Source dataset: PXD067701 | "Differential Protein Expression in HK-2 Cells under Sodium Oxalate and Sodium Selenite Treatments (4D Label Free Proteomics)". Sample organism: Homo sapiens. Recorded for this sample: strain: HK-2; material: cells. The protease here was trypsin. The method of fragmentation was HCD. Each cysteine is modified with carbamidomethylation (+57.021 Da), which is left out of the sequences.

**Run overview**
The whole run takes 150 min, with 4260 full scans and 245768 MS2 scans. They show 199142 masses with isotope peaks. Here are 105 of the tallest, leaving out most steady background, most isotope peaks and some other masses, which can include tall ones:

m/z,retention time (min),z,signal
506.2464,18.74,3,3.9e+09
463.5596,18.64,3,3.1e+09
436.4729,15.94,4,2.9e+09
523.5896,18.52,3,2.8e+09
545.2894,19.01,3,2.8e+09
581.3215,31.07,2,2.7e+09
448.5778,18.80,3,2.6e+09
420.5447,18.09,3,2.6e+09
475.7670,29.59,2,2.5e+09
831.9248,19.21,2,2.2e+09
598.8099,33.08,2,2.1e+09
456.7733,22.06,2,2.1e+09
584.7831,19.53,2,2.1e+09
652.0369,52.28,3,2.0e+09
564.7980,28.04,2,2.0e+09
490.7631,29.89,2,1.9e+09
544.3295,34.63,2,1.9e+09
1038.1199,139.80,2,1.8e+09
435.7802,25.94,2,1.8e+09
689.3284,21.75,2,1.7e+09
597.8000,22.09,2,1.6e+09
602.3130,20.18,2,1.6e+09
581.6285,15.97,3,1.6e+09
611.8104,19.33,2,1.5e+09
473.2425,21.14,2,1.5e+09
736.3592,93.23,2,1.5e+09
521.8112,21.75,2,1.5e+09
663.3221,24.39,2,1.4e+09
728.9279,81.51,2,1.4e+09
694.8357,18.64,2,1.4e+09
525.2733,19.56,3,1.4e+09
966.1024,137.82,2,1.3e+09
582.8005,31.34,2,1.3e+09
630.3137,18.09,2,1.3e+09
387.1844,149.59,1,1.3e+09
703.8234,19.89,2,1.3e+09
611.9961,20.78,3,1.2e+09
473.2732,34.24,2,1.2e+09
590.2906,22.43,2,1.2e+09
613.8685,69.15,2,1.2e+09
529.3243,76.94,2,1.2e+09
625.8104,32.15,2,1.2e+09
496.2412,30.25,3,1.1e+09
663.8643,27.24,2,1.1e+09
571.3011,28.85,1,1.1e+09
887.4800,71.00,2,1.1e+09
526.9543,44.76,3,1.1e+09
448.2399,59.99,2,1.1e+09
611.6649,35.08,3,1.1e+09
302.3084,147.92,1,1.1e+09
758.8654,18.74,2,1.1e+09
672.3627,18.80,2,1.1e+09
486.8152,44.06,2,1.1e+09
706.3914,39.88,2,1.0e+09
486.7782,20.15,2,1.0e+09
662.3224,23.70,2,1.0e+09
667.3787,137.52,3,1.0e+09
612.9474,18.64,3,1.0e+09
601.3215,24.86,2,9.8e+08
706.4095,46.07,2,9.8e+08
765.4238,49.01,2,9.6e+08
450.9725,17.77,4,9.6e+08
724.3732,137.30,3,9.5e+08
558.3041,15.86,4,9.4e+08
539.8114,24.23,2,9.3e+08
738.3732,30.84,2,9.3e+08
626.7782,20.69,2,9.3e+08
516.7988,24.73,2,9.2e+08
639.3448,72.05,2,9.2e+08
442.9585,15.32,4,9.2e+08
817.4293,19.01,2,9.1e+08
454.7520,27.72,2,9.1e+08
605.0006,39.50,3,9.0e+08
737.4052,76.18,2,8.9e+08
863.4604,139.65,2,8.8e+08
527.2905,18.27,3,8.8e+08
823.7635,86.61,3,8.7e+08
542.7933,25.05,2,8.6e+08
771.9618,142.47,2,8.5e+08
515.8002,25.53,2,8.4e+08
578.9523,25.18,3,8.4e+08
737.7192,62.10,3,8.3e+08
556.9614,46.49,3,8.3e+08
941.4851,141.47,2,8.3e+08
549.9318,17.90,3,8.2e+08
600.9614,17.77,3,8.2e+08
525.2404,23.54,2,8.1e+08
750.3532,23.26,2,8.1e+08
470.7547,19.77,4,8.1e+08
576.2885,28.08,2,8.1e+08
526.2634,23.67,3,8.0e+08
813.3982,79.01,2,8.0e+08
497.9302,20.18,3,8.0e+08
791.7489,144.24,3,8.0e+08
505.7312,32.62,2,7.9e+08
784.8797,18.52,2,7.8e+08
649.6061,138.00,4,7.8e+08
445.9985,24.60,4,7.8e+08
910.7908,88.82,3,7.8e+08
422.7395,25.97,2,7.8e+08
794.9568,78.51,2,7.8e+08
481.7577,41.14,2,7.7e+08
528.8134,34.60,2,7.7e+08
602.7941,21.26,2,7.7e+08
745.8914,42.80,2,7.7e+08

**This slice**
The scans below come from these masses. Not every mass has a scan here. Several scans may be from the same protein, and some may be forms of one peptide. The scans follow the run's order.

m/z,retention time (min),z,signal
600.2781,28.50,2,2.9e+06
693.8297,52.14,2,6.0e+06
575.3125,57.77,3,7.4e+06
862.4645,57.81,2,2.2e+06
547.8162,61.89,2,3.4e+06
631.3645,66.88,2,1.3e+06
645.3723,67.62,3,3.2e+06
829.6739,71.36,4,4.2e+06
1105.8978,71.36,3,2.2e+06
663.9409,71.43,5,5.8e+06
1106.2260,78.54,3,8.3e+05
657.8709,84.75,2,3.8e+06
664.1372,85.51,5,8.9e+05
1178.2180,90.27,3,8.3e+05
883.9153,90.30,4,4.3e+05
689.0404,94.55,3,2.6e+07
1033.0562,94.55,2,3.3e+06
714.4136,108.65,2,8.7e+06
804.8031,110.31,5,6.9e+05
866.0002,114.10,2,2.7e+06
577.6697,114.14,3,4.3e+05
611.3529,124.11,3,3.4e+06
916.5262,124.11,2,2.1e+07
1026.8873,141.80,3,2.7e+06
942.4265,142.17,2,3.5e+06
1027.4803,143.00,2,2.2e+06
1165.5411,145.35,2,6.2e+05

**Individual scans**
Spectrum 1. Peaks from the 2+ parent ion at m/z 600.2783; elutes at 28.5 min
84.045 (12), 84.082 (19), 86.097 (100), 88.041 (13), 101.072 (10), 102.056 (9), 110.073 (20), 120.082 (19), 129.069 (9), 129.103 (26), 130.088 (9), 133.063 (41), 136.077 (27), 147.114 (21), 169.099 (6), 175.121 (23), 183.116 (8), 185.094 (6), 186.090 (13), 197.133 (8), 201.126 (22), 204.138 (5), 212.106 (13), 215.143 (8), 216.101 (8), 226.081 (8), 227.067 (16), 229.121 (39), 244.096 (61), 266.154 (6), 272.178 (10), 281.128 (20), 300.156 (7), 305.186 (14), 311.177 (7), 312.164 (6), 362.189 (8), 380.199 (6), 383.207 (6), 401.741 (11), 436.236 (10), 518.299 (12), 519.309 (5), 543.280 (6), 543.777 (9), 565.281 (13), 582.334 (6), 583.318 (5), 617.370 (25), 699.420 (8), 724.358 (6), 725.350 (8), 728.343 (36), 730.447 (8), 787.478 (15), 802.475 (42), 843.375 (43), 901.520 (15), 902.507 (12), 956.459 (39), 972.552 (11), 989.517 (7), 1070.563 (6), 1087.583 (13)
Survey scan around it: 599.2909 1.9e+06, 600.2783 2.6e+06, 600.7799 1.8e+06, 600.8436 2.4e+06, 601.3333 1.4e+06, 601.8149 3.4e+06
Peak assignments:
175.121: y1
436.236: y3
565.281: y4
728.343: y5
843.375: y6
956.459: y7
244.096: b2
227.067: b2-NH3
88.041: a1
216.101: a2
201.126: internal LD-CO
229.121: internal LD
84.045: immonium E-H2O
86.097: immonium L/I
101.072: immonium Q
102.056: immonium E
120.082: immonium F
136.077: immonium Y
Best match: DQLDYENFR
Assignment confidence: confident, 99%
From: THO complex subunit 2 (THOC2, Q8NI27)

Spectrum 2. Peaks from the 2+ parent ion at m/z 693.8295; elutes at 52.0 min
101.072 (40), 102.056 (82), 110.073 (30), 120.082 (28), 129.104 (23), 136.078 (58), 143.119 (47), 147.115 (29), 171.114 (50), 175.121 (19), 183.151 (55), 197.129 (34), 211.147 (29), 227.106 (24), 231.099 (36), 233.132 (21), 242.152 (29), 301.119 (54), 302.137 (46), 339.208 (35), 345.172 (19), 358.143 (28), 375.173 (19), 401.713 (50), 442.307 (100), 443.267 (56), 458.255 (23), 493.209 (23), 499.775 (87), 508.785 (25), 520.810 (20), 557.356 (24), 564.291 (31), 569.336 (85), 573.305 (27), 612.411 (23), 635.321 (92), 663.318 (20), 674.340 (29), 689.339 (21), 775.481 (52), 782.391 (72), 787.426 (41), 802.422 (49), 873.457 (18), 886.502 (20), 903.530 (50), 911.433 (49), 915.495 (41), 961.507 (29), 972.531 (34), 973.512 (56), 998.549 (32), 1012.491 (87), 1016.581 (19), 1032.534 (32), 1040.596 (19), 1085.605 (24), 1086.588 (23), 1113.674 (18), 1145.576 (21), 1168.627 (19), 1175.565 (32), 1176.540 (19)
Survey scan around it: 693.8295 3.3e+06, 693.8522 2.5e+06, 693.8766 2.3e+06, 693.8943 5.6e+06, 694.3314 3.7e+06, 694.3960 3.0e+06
Peak assignments:
175.121: y1
635.321: y5
782.391: y6
911.433: y7
1012.491: y8
1175.565: y9
375.173: b3
358.143: b3-NH3
102.056: immonium E
120.082: immonium F
136.078: immonium Y
Best match: NPYTEFPEFSR
Assignment confidence: confident, 99%
From: EF-hand domain-containing protein D1 (EFHD1, Q9BUP0)

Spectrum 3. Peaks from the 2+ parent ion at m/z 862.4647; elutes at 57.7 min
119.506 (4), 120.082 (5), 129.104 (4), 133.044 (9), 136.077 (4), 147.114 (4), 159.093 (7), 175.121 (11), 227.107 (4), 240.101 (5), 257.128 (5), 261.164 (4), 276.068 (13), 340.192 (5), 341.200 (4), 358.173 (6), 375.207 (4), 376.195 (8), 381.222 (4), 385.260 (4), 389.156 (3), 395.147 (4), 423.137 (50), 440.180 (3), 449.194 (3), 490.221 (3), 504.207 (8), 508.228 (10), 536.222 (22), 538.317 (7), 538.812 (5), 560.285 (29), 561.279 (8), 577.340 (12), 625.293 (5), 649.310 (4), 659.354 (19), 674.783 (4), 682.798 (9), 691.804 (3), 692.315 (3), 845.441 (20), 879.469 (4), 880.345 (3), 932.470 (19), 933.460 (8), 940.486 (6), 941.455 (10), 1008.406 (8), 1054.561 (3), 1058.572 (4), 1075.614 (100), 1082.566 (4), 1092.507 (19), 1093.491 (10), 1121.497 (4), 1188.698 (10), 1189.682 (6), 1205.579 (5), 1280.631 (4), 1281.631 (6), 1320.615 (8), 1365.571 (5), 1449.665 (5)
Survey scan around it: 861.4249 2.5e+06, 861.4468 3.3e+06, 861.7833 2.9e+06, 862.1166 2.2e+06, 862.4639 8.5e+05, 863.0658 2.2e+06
Peak assignments:
175.121: y1
385.260: y3
1075.614: y9
1188.698: y10
276.068: b2
423.137: b3
536.222: b4
649.310: b5
133.044: a1
395.147: a3
508.228: a4
358.173: internal QTQ
120.082: immonium F
Best match: CDFLIPVQTQHPIR
Assignment confidence: confident, 99%
From: Glucose-6-phosphate isomerase (GPI, P06744)

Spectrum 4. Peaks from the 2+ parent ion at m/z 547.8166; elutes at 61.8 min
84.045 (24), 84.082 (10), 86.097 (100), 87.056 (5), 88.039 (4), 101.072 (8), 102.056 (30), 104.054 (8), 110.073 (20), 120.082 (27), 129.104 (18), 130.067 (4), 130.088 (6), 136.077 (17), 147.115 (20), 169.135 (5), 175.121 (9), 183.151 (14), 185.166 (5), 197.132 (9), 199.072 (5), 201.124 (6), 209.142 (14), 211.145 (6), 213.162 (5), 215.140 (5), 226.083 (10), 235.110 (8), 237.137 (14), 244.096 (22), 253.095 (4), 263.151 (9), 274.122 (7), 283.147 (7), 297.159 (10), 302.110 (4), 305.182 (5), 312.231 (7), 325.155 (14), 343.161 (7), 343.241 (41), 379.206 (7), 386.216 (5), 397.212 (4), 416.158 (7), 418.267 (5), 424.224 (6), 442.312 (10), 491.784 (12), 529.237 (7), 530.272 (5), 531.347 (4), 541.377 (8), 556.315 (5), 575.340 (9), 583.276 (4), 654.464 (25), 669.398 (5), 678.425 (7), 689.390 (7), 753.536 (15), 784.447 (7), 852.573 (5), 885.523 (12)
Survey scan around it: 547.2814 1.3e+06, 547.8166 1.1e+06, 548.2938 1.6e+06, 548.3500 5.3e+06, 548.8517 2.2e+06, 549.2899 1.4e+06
Peak assignments:
147.115: y1
305.182: y3
418.267: y4
531.347: y5
678.425: y6
129.104: y1-H2O
130.088: y1-NH3
199.072: b2-H2O
102.056: a1
84.045: immonium E-H2O
84.082: immonium K-NH3
86.097: immonium L/I
120.082: immonium F
Best match: ESSLFIIASK
Assignment confidence: fairly confident, 85%
From: Glucose-6-phosphate isomerase (GPI, P06744)

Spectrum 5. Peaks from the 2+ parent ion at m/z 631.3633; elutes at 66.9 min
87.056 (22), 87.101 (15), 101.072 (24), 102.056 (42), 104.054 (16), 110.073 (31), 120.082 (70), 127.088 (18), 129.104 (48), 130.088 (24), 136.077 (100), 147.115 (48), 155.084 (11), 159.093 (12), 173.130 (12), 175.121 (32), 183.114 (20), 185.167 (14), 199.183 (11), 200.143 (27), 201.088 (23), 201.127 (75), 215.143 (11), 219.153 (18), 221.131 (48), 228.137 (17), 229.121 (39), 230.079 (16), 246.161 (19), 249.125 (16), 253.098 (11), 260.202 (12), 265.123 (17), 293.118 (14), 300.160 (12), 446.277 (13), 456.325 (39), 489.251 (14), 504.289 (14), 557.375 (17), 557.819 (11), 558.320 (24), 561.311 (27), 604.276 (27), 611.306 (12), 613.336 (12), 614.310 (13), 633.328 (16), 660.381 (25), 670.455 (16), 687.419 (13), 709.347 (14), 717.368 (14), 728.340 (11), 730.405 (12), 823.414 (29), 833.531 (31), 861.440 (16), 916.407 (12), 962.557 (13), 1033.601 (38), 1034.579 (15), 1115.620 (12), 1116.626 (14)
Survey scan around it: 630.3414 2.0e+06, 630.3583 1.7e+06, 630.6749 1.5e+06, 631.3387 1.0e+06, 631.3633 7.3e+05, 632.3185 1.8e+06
Peak assignments:
147.115: y1
260.202: y2
456.325: y4
557.375: y5
670.455: y6
833.531: y7
962.557: y8
1033.601: y9
229.121: b2
300.160: b3
1115.620: b10
129.104: y1-H2O
130.088: y1-NH3
558.320: y10-NH3²⁺
102.056: a1
201.127: a2
136.077: immonium Y
1116.626: b10 13C
Best match: EVAEYLTPVLK
Assignment confidence: confident, 98%
From: Ubiquitin-like-conjugating enzyme ATG3 (ATG3, Q9NT62)

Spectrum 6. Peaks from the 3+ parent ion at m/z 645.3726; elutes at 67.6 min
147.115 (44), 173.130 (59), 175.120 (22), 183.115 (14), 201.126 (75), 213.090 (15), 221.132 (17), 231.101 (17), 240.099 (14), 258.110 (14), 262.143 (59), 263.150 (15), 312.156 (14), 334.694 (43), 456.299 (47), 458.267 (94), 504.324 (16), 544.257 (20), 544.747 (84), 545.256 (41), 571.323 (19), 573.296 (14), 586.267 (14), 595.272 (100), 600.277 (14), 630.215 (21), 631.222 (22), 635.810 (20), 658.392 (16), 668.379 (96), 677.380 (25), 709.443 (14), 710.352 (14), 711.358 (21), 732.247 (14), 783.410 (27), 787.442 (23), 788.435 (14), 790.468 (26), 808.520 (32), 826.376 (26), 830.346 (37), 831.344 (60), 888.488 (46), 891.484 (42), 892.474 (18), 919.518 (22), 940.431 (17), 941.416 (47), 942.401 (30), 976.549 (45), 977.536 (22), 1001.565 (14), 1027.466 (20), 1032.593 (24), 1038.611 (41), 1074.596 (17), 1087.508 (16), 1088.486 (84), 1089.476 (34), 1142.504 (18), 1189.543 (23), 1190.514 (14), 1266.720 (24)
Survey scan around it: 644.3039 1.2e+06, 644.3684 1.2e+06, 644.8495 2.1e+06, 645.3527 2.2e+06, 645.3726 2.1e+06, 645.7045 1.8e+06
Peak assignments:
175.120: y1
456.299: y4
571.323: y5
668.379: y6
334.694: y6²⁺
783.410: y7
709.443: b7
808.520: b8
1038.611: b10
1266.720: b12
787.442: y14-H2O²⁺
Best match: VGSVRPLVTELDPDAPIR
Assignment confidence: fairly confident, 90%
From: Nuclear pore complex protein Nup107 (NUP107, P57740)

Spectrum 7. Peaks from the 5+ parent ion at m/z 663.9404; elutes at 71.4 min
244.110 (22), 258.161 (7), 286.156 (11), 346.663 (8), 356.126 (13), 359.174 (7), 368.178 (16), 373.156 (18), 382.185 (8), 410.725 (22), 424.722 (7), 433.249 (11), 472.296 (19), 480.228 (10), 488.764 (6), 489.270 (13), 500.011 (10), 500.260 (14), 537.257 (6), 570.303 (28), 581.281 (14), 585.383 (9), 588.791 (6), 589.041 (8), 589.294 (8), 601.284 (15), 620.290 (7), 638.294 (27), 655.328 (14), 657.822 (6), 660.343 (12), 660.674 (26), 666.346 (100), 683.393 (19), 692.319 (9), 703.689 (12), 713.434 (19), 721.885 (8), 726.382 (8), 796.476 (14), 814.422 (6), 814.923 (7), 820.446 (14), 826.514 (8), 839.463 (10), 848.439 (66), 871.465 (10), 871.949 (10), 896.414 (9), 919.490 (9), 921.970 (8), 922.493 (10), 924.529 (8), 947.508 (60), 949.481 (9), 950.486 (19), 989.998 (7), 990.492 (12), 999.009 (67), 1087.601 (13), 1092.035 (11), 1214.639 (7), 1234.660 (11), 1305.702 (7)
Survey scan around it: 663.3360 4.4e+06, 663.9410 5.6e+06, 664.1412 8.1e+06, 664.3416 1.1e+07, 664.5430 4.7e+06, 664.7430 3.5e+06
Peak assignments:
433.249: y4
570.303: y5
683.393: y6
796.476: y7
924.529: y8
1087.601: y9
1234.660: y10
1305.702: y11
721.885: y12²⁺
814.422: y14²⁺
871.465: y15²⁺
921.970: y16²⁺
950.486: y17²⁺
999.009: y18²⁺
666.346: y18³⁺
1092.035: y20²⁺
480.228: b4
581.281: b5
638.294: b6
368.178: b7²⁺
848.439: b8
424.722: b8²⁺
947.508: b9
989.998: y18-H2O²⁺
990.492: y18-NH3²⁺
620.290: b6-H2O
359.174: b7-H2O²⁺
660.343: p-H2O⁵⁺
244.110: internal WG
258.161: internal VW-CO
286.156: internal VW
373.156: internal WGE
814.923: y14²⁺ 13C
Best match: VDHQTGPIVWGEPGTNGQHAFYQLIHQGTK
Assignment confidence: confident, 99%
From: Glucose-6-phosphate isomerase (GPI, P06744)

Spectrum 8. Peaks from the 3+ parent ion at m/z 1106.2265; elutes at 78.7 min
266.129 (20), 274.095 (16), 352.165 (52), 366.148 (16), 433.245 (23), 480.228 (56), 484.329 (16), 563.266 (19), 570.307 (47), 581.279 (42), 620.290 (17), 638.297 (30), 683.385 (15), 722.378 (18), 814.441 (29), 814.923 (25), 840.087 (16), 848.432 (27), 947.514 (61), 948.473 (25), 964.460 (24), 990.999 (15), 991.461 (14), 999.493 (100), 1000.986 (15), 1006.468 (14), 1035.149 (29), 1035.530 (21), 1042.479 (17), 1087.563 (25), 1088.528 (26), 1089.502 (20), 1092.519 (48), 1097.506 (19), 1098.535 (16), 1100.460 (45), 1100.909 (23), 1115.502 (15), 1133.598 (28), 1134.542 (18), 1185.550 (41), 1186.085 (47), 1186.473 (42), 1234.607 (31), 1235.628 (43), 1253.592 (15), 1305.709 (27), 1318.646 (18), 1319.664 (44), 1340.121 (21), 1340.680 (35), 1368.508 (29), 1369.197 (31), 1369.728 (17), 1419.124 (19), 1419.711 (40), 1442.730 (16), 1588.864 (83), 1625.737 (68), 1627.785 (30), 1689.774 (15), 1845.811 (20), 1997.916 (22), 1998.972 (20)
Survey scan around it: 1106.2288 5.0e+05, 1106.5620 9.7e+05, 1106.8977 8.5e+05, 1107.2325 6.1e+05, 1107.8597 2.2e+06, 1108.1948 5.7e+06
Against scan 7, this peptide measures about 0.99 Da heavier. The peaks in common include scan 7's b6, b8, b9, y4, y5, y6, y11 and y14²⁺. Moved by the same mass, divided by the ion's charge: scan 7's y18²⁺ to 999.493, y20²⁺ to 1092.519.
Peak assignments:
433.245: y4
570.307: y5
683.385: y6
1305.709: y11
1442.730: y12
814.441: y14²⁺
999.493: y18²⁺
1092.519: y20²⁺
1185.550: y21²⁺
352.165: b3
480.228: b4
581.279: b5
638.297: b6
848.432: b8
947.514: b9
1133.598: b10
1319.664: b12
1689.774: b16
1006.468: b19²⁺
1115.502: b21²⁺
990.999: y18-NH3²⁺
563.266: b5-H2O
620.290: b6-H2O
Best match: VDHQTGPIVWGEPGTN[Deamidated]GQHAFYQLIHQGTK
Assignment confidence: fairly confident, 85%
Could also be: VDHQTGPIVWGEPGTNGQ[Deamidated]HAFYQLIHQGTK (doubtful, 10%)
From: Glucose-6-phosphate isomerase (GPI, P06744)

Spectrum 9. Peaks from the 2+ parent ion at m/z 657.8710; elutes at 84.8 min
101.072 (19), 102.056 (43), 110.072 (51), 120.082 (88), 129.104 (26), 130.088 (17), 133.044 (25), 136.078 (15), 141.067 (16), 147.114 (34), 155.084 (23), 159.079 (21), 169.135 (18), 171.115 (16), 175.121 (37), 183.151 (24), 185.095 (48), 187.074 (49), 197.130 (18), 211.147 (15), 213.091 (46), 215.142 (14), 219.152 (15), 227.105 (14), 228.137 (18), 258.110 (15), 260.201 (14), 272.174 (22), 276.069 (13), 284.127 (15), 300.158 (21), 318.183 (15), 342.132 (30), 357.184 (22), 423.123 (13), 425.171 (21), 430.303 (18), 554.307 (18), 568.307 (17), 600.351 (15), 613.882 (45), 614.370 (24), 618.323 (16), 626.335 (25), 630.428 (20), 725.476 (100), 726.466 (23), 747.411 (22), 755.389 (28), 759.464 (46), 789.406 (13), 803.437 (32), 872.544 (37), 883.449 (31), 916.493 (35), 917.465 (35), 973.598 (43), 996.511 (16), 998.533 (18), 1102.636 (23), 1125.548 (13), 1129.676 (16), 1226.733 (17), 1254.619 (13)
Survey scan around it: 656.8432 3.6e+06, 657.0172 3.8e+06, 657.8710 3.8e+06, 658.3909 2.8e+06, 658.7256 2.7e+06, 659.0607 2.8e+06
Peak assignments:
147.114: y1
260.201: y2
430.303: y4
630.428: y6
759.464: y7
872.544: y8
973.598: y9
1102.636: y10
600.351: y11²⁺
213.091: b2
342.132: b3
129.104: y1-H2O
130.088: y1-NH3
425.171: b4-H2O
185.095: a2
102.056: immonium E
Best match: DPETLESLGLIK
Assignment confidence: confident, 99%
From: THO complex subunit 2 (THOC2, Q8NI27)

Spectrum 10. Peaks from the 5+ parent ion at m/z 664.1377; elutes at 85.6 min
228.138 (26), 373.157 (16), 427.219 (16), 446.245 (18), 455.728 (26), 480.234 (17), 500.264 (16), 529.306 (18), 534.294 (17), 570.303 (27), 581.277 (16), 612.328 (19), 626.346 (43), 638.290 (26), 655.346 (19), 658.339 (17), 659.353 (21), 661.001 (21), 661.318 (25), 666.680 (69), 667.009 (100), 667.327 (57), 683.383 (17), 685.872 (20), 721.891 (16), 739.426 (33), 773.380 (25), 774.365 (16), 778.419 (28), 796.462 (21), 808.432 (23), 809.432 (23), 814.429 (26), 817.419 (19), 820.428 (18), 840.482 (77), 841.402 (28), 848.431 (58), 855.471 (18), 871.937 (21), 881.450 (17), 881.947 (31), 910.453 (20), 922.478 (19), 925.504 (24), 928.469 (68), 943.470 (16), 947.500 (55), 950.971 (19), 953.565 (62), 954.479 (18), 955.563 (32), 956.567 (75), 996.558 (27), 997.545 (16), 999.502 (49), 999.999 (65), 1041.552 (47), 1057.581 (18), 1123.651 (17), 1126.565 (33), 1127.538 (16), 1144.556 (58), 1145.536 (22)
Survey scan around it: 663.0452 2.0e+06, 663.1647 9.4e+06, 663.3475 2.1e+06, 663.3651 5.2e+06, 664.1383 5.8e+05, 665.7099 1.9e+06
Same neutral mass as scan 8, at another charge, but 7 min later. Shared peaks include scan 8's b5, b6, b8, b9, y5, y6, y14²⁺ and y18²⁺.
Peak assignments:
570.303: y5
683.383: y6
796.462: y7
721.891: y12²⁺
814.429: y14²⁺
871.937: y15²⁺
922.478: y16²⁺
950.971: y17²⁺
999.502: y18²⁺
666.680: y18³⁺
581.277: b5
638.290: b6
848.431: b8
947.500: b9
667.009: y18³⁺ 13C
999.999: y18²⁺ 13C
Best match: VDHQTGPIVWGEPGTN[Deamidated]GQHAFYQLIHQGTK
Assignment confidence: fairly confident, 85%
From: Glucose-6-phosphate isomerase (GPI, P06744)

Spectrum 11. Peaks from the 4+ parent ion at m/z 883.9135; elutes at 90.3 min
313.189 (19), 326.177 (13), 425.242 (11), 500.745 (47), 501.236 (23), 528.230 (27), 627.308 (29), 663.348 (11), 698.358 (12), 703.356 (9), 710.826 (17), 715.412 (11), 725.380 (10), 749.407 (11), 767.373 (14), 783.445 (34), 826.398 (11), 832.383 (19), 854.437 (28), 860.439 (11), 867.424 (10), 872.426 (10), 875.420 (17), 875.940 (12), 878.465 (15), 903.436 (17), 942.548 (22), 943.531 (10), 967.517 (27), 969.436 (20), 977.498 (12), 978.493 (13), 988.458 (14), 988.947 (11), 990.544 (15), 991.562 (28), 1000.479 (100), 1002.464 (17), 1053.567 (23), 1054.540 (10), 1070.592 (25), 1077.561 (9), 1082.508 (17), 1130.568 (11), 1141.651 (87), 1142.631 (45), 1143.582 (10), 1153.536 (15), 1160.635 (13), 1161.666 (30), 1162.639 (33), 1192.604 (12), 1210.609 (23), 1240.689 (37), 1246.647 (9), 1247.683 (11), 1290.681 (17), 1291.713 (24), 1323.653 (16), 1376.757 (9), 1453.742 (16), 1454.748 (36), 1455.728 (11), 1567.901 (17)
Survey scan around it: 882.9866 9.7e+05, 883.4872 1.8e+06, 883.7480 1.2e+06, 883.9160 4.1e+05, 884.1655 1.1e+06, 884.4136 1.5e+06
Peak assignments:
832.383: y7
903.436: y8
1000.479: y9
500.745: y9²⁺
1210.609: y11
725.380: b7
854.437: b8
967.517: b9
1130.568: b10
1192.604: y11-H2O
Best match: IPQDSIAEIYNQCEEQGMESPLPAEDDNAIR
Assignment confidence: tentative, 60%
From: Nuclear pore complex protein Nup107 (NUP107, P57740), if the peptide is right

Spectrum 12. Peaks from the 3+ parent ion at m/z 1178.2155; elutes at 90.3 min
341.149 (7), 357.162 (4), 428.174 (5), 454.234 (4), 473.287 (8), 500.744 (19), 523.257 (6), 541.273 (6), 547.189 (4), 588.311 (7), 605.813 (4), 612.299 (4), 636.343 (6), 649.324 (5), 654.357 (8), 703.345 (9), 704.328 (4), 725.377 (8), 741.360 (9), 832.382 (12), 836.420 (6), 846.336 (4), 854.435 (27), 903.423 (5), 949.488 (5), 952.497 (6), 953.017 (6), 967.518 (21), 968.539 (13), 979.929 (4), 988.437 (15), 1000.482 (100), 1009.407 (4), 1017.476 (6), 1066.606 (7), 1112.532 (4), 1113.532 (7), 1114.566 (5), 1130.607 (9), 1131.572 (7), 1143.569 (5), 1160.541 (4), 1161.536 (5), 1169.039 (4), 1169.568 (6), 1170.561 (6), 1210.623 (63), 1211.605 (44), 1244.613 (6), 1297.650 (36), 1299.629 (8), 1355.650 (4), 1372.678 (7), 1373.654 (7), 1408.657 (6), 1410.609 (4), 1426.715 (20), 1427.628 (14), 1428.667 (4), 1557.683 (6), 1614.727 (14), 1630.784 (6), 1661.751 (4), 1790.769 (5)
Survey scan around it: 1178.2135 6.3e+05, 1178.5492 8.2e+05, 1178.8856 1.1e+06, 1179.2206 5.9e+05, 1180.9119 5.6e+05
Peak assignments:
473.287: y4
588.311: y5
703.345: y6
832.382: y7
903.423: y8
1000.482: y9
500.744: y9²⁺
1113.532: y10
1210.623: y11
605.813: y11²⁺
1297.650: y12
649.324: y12²⁺
1426.715: y13
1614.727: y15
454.234: b4
541.273: b5
654.357: b6
725.377: b7
854.435: b8
967.518: b9
1244.613: b11
1372.678: b12
1661.751: b14
1790.769: b15
1408.657: y13-H2O
523.257: b5-H2O
636.343: b6-H2O
836.420: b8-H2O
949.488: b9-H2O
1355.650: b12-NH3
341.149: internal PQD
547.189: internal QCEE
612.299: internal PQDSIA
Best match: IPQDSIAEIYNQCEEQGMESPLPAEDDNAIR
Assignment confidence: confident, 99%
From: Nuclear pore complex protein Nup107 (NUP107, P57740)

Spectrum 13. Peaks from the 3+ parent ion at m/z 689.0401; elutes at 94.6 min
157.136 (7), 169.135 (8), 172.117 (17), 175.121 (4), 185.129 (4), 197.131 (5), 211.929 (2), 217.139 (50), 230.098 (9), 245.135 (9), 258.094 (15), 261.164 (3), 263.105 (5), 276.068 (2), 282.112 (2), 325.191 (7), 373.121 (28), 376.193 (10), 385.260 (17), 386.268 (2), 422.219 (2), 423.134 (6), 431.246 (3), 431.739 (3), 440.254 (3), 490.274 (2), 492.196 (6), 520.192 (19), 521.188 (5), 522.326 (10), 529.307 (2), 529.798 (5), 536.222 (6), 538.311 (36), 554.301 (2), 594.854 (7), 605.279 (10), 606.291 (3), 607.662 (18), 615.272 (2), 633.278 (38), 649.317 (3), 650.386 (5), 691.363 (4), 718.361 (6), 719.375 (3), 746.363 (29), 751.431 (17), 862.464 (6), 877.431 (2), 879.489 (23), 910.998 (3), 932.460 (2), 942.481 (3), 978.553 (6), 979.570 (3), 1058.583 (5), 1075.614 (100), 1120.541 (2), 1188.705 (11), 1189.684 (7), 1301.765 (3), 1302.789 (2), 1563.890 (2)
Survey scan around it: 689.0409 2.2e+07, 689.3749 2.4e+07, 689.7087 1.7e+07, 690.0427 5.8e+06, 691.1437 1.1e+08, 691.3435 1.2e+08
Relative to scan 3, this peptide measures about 341.18 Da heavier. Shared peaks include scan 3's y1, y3, y9 and y10.
Peak assignments:
175.121: y1
385.260: y3
522.326: y4
650.386: y5
751.431: y6
879.489: y7
440.254: y7²⁺
978.553: y8
1075.614: y9
538.311: y9²⁺
1188.705: y10
594.854: y10²⁺
1563.890: y13
862.464: y14²⁺
910.998: y15²⁺
607.662: y15³⁺
245.135: b2
431.246: y7-H2O²⁺
431.739: y7-NH3²⁺
1058.583: y9-NH3
529.307: y9-H2O²⁺
529.798: y9-NH3²⁺
217.139: a2
169.135: internal PV-CO
197.131: internal PV
230.098: internal PC-CO
258.094: internal PC
261.164: internal FL
263.105: internal DF
276.068: internal CD
325.191: internal PVQ
373.121: internal PCD
376.193: internal DFL
520.192: internal PCDF
536.222: internal CDFL
554.301: internal PVQTQ
633.278: internal PCDFL
691.363: internal PVQTQH
746.363: internal PCDFLI
Best match: MIPCDFLIPVQTQHPIR
Assignment confidence: confident, 99%
From: Glucose-6-phosphate isomerase (GPI, P06744)

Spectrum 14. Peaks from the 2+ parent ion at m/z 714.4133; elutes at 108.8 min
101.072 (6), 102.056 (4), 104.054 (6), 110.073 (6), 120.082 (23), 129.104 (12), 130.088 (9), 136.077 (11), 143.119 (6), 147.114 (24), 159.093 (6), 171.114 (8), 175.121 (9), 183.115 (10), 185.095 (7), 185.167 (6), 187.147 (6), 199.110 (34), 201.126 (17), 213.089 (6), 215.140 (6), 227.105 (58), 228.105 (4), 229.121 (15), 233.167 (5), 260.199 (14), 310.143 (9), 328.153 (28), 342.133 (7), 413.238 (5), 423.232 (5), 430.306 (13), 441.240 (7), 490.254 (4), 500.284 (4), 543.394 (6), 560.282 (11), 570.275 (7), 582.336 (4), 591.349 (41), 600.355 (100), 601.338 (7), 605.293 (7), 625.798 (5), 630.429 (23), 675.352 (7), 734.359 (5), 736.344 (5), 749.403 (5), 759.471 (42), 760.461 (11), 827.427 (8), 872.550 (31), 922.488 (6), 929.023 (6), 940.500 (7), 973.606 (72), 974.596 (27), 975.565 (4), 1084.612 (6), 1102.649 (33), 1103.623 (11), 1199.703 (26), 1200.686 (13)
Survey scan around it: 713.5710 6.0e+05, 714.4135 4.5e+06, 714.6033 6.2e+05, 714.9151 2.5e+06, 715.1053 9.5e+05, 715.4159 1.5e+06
Relative to scan 9, the neutral mass is about 113.08 Da heavier. The peaks in common include scan 9's y2, y4, y6, y7, y8, y9, y10 and y11²⁺.
Peak assignments:
147.114: y1
260.199: y2
430.306: y4
543.394: y5
630.429: y6
759.471: y7
872.550: y8
973.606: y9
1102.649: y10
1199.703: y11
600.355: y11²⁺
229.121: b2
129.104: y1-H2O
130.088: y1-NH3
591.349: y11-H2O²⁺
201.126: a2
143.119: internal LG-CO
171.114: internal LG
185.095: internal DP-CO
187.147: internal TL-CO
199.110: internal PE-CO
213.089: internal DP
215.140: internal TL
227.105: internal PE
310.143: internal PET-H2O
328.153: internal PET
342.133: internal DPE
441.240: internal PETL
102.056: immonium E
Best match: LDPETLESLGLIK
Assignment confidence: confident, 99%
From: THO complex subunit 2 (THOC2, Q8NI27)

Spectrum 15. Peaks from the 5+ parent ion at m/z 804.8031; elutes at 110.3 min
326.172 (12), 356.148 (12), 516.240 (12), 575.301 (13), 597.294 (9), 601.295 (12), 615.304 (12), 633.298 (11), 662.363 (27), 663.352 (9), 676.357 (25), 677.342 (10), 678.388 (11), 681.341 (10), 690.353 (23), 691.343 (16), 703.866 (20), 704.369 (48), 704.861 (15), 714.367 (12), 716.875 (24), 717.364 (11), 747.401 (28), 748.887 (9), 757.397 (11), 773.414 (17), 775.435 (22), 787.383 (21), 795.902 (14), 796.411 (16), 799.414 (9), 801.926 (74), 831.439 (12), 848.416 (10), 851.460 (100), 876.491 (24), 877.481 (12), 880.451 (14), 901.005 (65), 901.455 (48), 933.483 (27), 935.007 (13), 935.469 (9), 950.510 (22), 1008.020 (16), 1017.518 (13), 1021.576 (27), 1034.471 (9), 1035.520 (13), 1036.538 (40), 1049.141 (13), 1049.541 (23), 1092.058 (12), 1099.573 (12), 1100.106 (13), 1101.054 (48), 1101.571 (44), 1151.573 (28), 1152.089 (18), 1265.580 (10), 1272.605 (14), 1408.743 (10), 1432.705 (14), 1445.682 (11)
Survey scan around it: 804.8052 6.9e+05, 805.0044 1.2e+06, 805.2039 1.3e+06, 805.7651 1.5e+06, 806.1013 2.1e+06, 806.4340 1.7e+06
Peak assignments:
575.301: y5
676.357: y6
747.401: y7
933.483: y8
1445.682: y12
848.416: y22³⁺
662.363: b6
775.435: b7
876.491: b8
681.341: b19³⁺
714.367: b20³⁺
615.304: y10-H2O²⁺
801.926: b15-NH3²⁺
Best match: FKETGVITPEEFVAAGDHLVHHCPTWQWATGEELK
Assignment confidence: fairly confident, 90%
From: Ubiquitin-like-conjugating enzyme ATG3 (ATG3, Q9NT62)

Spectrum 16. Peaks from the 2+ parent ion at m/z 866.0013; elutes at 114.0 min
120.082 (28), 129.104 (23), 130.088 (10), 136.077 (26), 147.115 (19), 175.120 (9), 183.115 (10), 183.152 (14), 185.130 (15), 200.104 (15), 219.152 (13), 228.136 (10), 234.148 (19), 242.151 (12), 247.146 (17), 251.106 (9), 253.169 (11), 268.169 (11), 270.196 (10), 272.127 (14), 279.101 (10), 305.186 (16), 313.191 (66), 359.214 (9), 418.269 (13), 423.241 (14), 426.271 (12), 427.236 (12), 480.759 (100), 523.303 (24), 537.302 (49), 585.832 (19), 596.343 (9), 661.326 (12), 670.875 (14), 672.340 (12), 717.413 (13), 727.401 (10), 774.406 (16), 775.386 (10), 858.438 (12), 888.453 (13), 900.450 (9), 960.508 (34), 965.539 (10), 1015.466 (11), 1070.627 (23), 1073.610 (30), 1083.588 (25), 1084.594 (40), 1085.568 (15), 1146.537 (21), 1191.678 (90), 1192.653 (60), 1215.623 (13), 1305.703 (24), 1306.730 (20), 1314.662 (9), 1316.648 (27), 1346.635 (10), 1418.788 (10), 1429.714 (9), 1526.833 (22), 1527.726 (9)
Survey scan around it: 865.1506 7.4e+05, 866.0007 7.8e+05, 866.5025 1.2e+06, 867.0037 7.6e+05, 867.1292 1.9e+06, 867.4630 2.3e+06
Against scan 4, the neutral mass is about 636.37 Da heavier. The peaks in common include scan 4's y1, y3 and y4.
Peak assignments:
147.115: y1
234.148: y2
305.186: y3
418.269: y4
1191.678: y11
596.343: y11²⁺
1305.703: y12
1418.788: y13
185.130: b2
313.191: b3
426.271: b4
129.104: y1-H2O
130.088: y1-NH3
427.236: internal AQLN
661.326: internal PESSLF
120.082: immonium F
Best match: LAQLNPESSLFIIASK
Assignment confidence: confident, 99%
From: Glucose-6-phosphate isomerase (GPI, P06744)

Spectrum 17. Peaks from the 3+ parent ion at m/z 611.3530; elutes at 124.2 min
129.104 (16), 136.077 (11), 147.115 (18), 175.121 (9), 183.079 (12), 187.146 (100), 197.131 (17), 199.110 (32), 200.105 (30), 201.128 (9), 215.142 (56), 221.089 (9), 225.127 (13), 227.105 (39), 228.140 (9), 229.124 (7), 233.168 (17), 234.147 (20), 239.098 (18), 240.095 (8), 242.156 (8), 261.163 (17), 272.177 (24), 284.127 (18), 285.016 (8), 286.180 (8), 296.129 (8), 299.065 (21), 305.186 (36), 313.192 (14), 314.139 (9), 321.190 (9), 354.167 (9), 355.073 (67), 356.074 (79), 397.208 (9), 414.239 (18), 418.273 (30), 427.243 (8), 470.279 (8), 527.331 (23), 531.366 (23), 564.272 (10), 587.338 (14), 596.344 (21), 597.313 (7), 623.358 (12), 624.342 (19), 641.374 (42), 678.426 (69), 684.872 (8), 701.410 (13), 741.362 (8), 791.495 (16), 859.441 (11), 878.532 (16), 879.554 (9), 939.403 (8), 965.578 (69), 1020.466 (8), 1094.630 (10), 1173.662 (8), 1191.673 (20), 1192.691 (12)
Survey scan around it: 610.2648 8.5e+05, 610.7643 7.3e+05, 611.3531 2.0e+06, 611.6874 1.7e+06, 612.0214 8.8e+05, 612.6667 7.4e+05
Relative to scan 16, this peptide measures about 101.05 Da heavier. The peaks in common include scan 16's y1, y2, y3, y4, y11 and y11²⁺. Moved by the same mass: scan 16's b2 to 286.180 (b3 here), b3 to 414.239 (b4 here), b4 to 527.331 (b5 here).
Peak assignments:
147.115: y1
234.147: y2
305.186: y3
418.273: y4
531.366: y5
678.426: y6
878.532: y8
965.578: y9
1094.630: y10
1191.673: y11
596.344: y11²⁺
215.142: b2
286.180: b3
414.239: b4
527.331: b5
641.374: b6
129.104: y1-H2O
201.128: y4-NH3²⁺
1173.662: y11-H2O
587.338: y11-H2O²⁺
197.131: b2-H2O
397.208: b4-NH3
623.358: b6-H2O
624.342: b6-NH3
187.146: a2
199.110: internal PE-CO
200.105: internal AQ
227.105: internal PE
233.168: internal LF-CO
261.163: internal LF
296.129: internal PES-H2O
313.192: internal LAQ
314.139: internal PES
Best match: TLAQLNPESSLFIIASK
Assignment confidence: confident, 99%
From: Glucose-6-phosphate isomerase (GPI, P06744)

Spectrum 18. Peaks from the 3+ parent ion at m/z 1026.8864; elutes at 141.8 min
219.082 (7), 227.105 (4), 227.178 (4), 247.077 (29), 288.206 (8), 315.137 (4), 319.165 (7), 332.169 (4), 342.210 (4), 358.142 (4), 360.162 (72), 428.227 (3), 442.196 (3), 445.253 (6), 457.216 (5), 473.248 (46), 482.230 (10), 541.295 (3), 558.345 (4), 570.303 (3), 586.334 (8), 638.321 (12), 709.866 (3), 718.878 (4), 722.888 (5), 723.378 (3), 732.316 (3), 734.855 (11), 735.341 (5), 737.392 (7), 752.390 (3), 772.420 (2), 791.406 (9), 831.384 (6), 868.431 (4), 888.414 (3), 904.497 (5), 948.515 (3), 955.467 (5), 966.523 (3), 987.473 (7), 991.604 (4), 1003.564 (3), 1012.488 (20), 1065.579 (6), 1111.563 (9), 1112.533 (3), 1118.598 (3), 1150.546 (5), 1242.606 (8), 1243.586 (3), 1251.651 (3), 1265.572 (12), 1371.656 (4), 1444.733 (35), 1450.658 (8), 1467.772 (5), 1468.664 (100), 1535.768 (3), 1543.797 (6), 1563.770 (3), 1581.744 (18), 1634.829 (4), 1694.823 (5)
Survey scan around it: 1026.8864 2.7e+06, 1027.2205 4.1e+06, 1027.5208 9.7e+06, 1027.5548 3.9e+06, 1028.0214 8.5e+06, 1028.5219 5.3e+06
Peak assignments:
288.206: y2
791.406: y7
904.497: y8
1003.564: y9
1118.598: y10
1444.733: y13
722.888: y13²⁺
1543.797: y14
772.420: y14²⁺
752.390: b6
966.523: b8
1065.579: b9
1251.651: b11
718.878: b13²⁺
1535.768: b14
1634.829: b15
735.341: b6-NH3
948.515: b8-H2O
709.866: b13-H2O²⁺
Best match: EQHLLMTLVGEQGVVPTQDVLSMLGDIR
Assignment confidence: fairly confident, 90%
From: Podocalyxin-like protein 2 (PODXL2, Q9NZ53)

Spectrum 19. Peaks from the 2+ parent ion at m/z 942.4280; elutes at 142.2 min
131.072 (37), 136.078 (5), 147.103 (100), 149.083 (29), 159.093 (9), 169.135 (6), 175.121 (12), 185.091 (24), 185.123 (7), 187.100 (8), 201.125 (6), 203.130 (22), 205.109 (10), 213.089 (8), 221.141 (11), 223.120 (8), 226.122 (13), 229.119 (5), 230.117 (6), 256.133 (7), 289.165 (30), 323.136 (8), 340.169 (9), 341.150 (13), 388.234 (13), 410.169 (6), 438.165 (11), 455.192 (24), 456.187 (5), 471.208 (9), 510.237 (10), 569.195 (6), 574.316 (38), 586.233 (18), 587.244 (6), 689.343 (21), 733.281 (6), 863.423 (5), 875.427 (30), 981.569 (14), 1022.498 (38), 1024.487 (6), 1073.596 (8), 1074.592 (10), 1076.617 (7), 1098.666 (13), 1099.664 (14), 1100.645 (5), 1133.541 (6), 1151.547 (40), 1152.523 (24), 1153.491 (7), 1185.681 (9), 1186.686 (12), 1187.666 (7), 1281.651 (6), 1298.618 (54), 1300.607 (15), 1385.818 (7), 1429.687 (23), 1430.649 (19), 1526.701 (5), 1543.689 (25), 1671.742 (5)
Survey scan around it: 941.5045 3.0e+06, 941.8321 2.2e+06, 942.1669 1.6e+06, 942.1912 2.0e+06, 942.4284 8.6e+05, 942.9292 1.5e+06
Peak assignments:
175.121: y1
289.165: y3
388.234: y4
574.316: y5
689.343: y6
875.427: y7
1022.498: y8
1151.547: y9
1298.618: y10
1543.689: y12
1671.742: y13
213.089: b2
341.150: b3
455.192: b4
586.233: b5
1133.541: y9-H2O
323.136: b3-H2O
438.165: b4-NH3
185.091: a2
226.122: internal PQ
471.208: internal PQNM
159.093: immonium W
Best match: DPQNMFEFWDWVGGR
Assignment confidence: confident, 99%
From: Glucose-6-phosphate isomerase (GPI, P06744)

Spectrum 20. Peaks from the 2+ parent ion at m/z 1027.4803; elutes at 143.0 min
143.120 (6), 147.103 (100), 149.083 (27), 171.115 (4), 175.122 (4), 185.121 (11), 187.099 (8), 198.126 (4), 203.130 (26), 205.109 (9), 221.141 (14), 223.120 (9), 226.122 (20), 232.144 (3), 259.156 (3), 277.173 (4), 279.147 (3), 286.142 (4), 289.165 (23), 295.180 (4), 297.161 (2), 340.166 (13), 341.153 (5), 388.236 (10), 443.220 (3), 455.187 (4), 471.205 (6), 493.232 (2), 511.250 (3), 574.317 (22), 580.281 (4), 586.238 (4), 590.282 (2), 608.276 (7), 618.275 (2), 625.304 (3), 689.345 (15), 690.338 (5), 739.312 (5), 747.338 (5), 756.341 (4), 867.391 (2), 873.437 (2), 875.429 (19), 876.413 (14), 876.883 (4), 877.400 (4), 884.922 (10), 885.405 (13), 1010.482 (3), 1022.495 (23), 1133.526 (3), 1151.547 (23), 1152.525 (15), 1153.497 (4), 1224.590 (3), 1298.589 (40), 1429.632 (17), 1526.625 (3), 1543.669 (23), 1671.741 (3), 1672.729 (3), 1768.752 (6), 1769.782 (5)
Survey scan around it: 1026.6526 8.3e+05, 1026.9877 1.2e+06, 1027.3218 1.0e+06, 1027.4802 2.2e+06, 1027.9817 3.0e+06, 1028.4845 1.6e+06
Compared with scan 19, this peptide measures about 170.10 Da heavier. Recurring here: scan 19's y5, y6, y7, y8, y9, y10, y12 and y13. Shifted by that mass: scan 19's b3 to 511.250 (b5 here), b4 to 625.304 (b6 here), b5 to 756.341 (b7 here).
Peak assignments:
175.122: y1
232.144: y2
289.165: y3
388.236: y4
574.317: y5
689.345: y6
875.429: y7
1022.495: y8
1151.547: y9
1298.589: y10
1429.632: y11
1543.669: y12
1671.741: y13
884.922: y14²⁺
171.115: b2
286.142: b3
511.250: b5
625.304: b6
756.341: b7
1133.526: y9-H2O
608.276: b6-NH3
739.312: b7-NH3
885.405: b8-H2O
143.120: a2
198.126: internal PQ-CO
226.122: internal PQ
340.166: internal PQN
471.205: internal PQNM
618.275: internal PQNMF
Best match: GIDPQNMFEFWDWVGGR
Assignment confidence: confident, 99%
From: Glucose-6-phosphate isomerase (GPI, P06744)

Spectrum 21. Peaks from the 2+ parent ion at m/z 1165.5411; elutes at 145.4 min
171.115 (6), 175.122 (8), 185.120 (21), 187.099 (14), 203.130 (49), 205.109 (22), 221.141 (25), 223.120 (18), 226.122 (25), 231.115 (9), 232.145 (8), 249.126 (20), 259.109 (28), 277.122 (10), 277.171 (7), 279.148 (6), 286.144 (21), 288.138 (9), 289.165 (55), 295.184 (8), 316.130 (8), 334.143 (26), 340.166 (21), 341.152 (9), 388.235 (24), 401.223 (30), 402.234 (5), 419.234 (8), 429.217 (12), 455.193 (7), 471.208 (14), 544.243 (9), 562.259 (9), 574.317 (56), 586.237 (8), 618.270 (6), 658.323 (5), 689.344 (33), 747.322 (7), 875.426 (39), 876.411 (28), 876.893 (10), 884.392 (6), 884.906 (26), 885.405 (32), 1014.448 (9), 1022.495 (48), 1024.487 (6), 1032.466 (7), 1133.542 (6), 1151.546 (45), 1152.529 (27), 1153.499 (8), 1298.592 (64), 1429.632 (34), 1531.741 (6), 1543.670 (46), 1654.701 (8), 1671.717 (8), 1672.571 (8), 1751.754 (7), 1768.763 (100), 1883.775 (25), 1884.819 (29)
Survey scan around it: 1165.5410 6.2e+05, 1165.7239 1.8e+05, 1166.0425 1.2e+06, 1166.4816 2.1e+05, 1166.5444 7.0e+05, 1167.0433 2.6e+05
Compared with scan 20, this peptide measures about 276.12 Da heavier. Shared peaks include that scan's y7, y8, y9, y10, y11, y12, y13 and y14²⁺. Moved by the same mass: that scan's b3 to 562.259 (b5 here), b7 to 1032.466 (b9 here).
Peak assignments:
175.122: y1
232.145: y2
289.165: y3
388.235: y4
574.317: y5
689.344: y6
875.426: y7
1022.495: y8
1151.546: y9
1298.592: y10
1429.632: y11
1543.670: y12
1671.717: y13
884.906: y14²⁺
277.122: b2
334.143: b3
562.259: b5
1032.466: b9
1133.542: y9-H2O
1654.701: y13-NH3
1751.754: y14-NH3
876.411: y14-NH3²⁺
259.109: b2-H2O
316.130: b3-H2O
429.217: b4-H2O
544.243: b5-H2O
884.392: b8-NH3
1014.448: b9-H2O
249.126: a2
171.115: internal GI
226.122: internal PQ
286.144: internal GID
340.166: internal PQN
341.152: internal DPQ
455.193: internal DPQN
471.208: internal PQNM
747.322: internal PQNMFE
885.405: y14²⁺ 13C
Best match: EFGIDPQNMFEFWDWVGGR
Assignment confidence: confident, 99%
From: Glucose-6-phosphate isomerase (GPI, P06744)

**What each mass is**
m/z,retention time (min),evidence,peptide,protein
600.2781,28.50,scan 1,DQLDYENFR,THOC2
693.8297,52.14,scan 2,NPYTEFPEFSR,EFHD1
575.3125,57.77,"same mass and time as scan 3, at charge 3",CDFLIPVQTQHPIR,GPI
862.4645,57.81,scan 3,CDFLIPVQTQHPIR,GPI
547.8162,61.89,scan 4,ESSLFIIASK,GPI
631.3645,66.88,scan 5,EVAEYLTPVLK,ATG3
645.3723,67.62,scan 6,VGSVRPLVTELDPDAPIR,NUP107
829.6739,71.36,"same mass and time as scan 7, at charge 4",VDHQTGPIVWGEPGTNGQHAFYQLIHQGTK,GPI
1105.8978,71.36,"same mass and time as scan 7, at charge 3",VDHQTGPIVWGEPGTNGQHAFYQLIHQGTK,GPI
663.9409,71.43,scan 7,VDHQTGPIVWGEPGTNGQHAFYQLIHQGTK,GPI
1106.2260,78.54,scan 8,VDHQTGPIVWGEPGTN[Deamidated]GQHAFYQLIHQGTK (site uncertain),GPI
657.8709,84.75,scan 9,DPETLESLGLIK,THOC2
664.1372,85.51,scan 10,VDHQTGPIVWGEPGTN[Deamidated]GQHAFYQLIHQGTK,GPI
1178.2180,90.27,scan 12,IPQDSIAEIYNQCEEQGMESPLPAEDDNAIR,NUP107
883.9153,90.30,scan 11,IPQDSIAEIYNQCEEQGMESPLPAEDDNAIR (uncertain),"NUP107, if the peptide is right"
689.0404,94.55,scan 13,MIPCDFLIPVQTQHPIR,GPI
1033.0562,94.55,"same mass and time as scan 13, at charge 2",MIPCDFLIPVQTQHPIR,GPI
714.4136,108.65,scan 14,LDPETLESLGLIK,THOC2
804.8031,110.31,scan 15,FKETGVITPEEFVAAGDHLVHHCPTWQWATGEELK,ATG3
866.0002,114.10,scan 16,LAQLNPESSLFIIASK,GPI
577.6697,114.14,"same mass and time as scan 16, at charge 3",LAQLNPESSLFIIASK,GPI
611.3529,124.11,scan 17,TLAQLNPESSLFIIASK,GPI
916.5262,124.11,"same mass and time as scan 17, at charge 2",TLAQLNPESSLFIIASK,GPI
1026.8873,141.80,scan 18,EQHLLMTLVGEQGVVPTQDVLSMLGDIR,PODXL2
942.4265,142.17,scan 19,DPQNMFEFWDWVGGR,GPI
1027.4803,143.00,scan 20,GIDPQNMFEFWDWVGGR,GPI
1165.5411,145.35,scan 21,EFGIDPQNMFEFWDWVGGR,GPI

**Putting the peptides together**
- Scans 1, 9 and 14: 3 peptides of THO complex subunit 2 (THOC2, Q8NI27). These scans cover residues 127-139 and 1086-1094 of its 1593 residues.
- Scans 3, 4, 7, 8, 10, 13, 16, 17, 19, 20 and 21: 9 peptides of Glucose-6-phosphate isomerase (GPI, P06744). These scans cover residues 195-211, 255-273 and 371-417 of its 558 residues.
- Scans 5 and 15: 2 peptides of Ubiquitin-like-conjugating enzyme ATG3 (ATG3, Q9NT62). These scans cover residues 14-24 and 28-62 of its 314 residues.
- Scans 6 and 12: 2 peptides of Nuclear pore complex protein Nup107 (NUP107, P57740). These scans cover residues 313-330 and 715-745 of its 925 residues. Scan 11 may belong here too.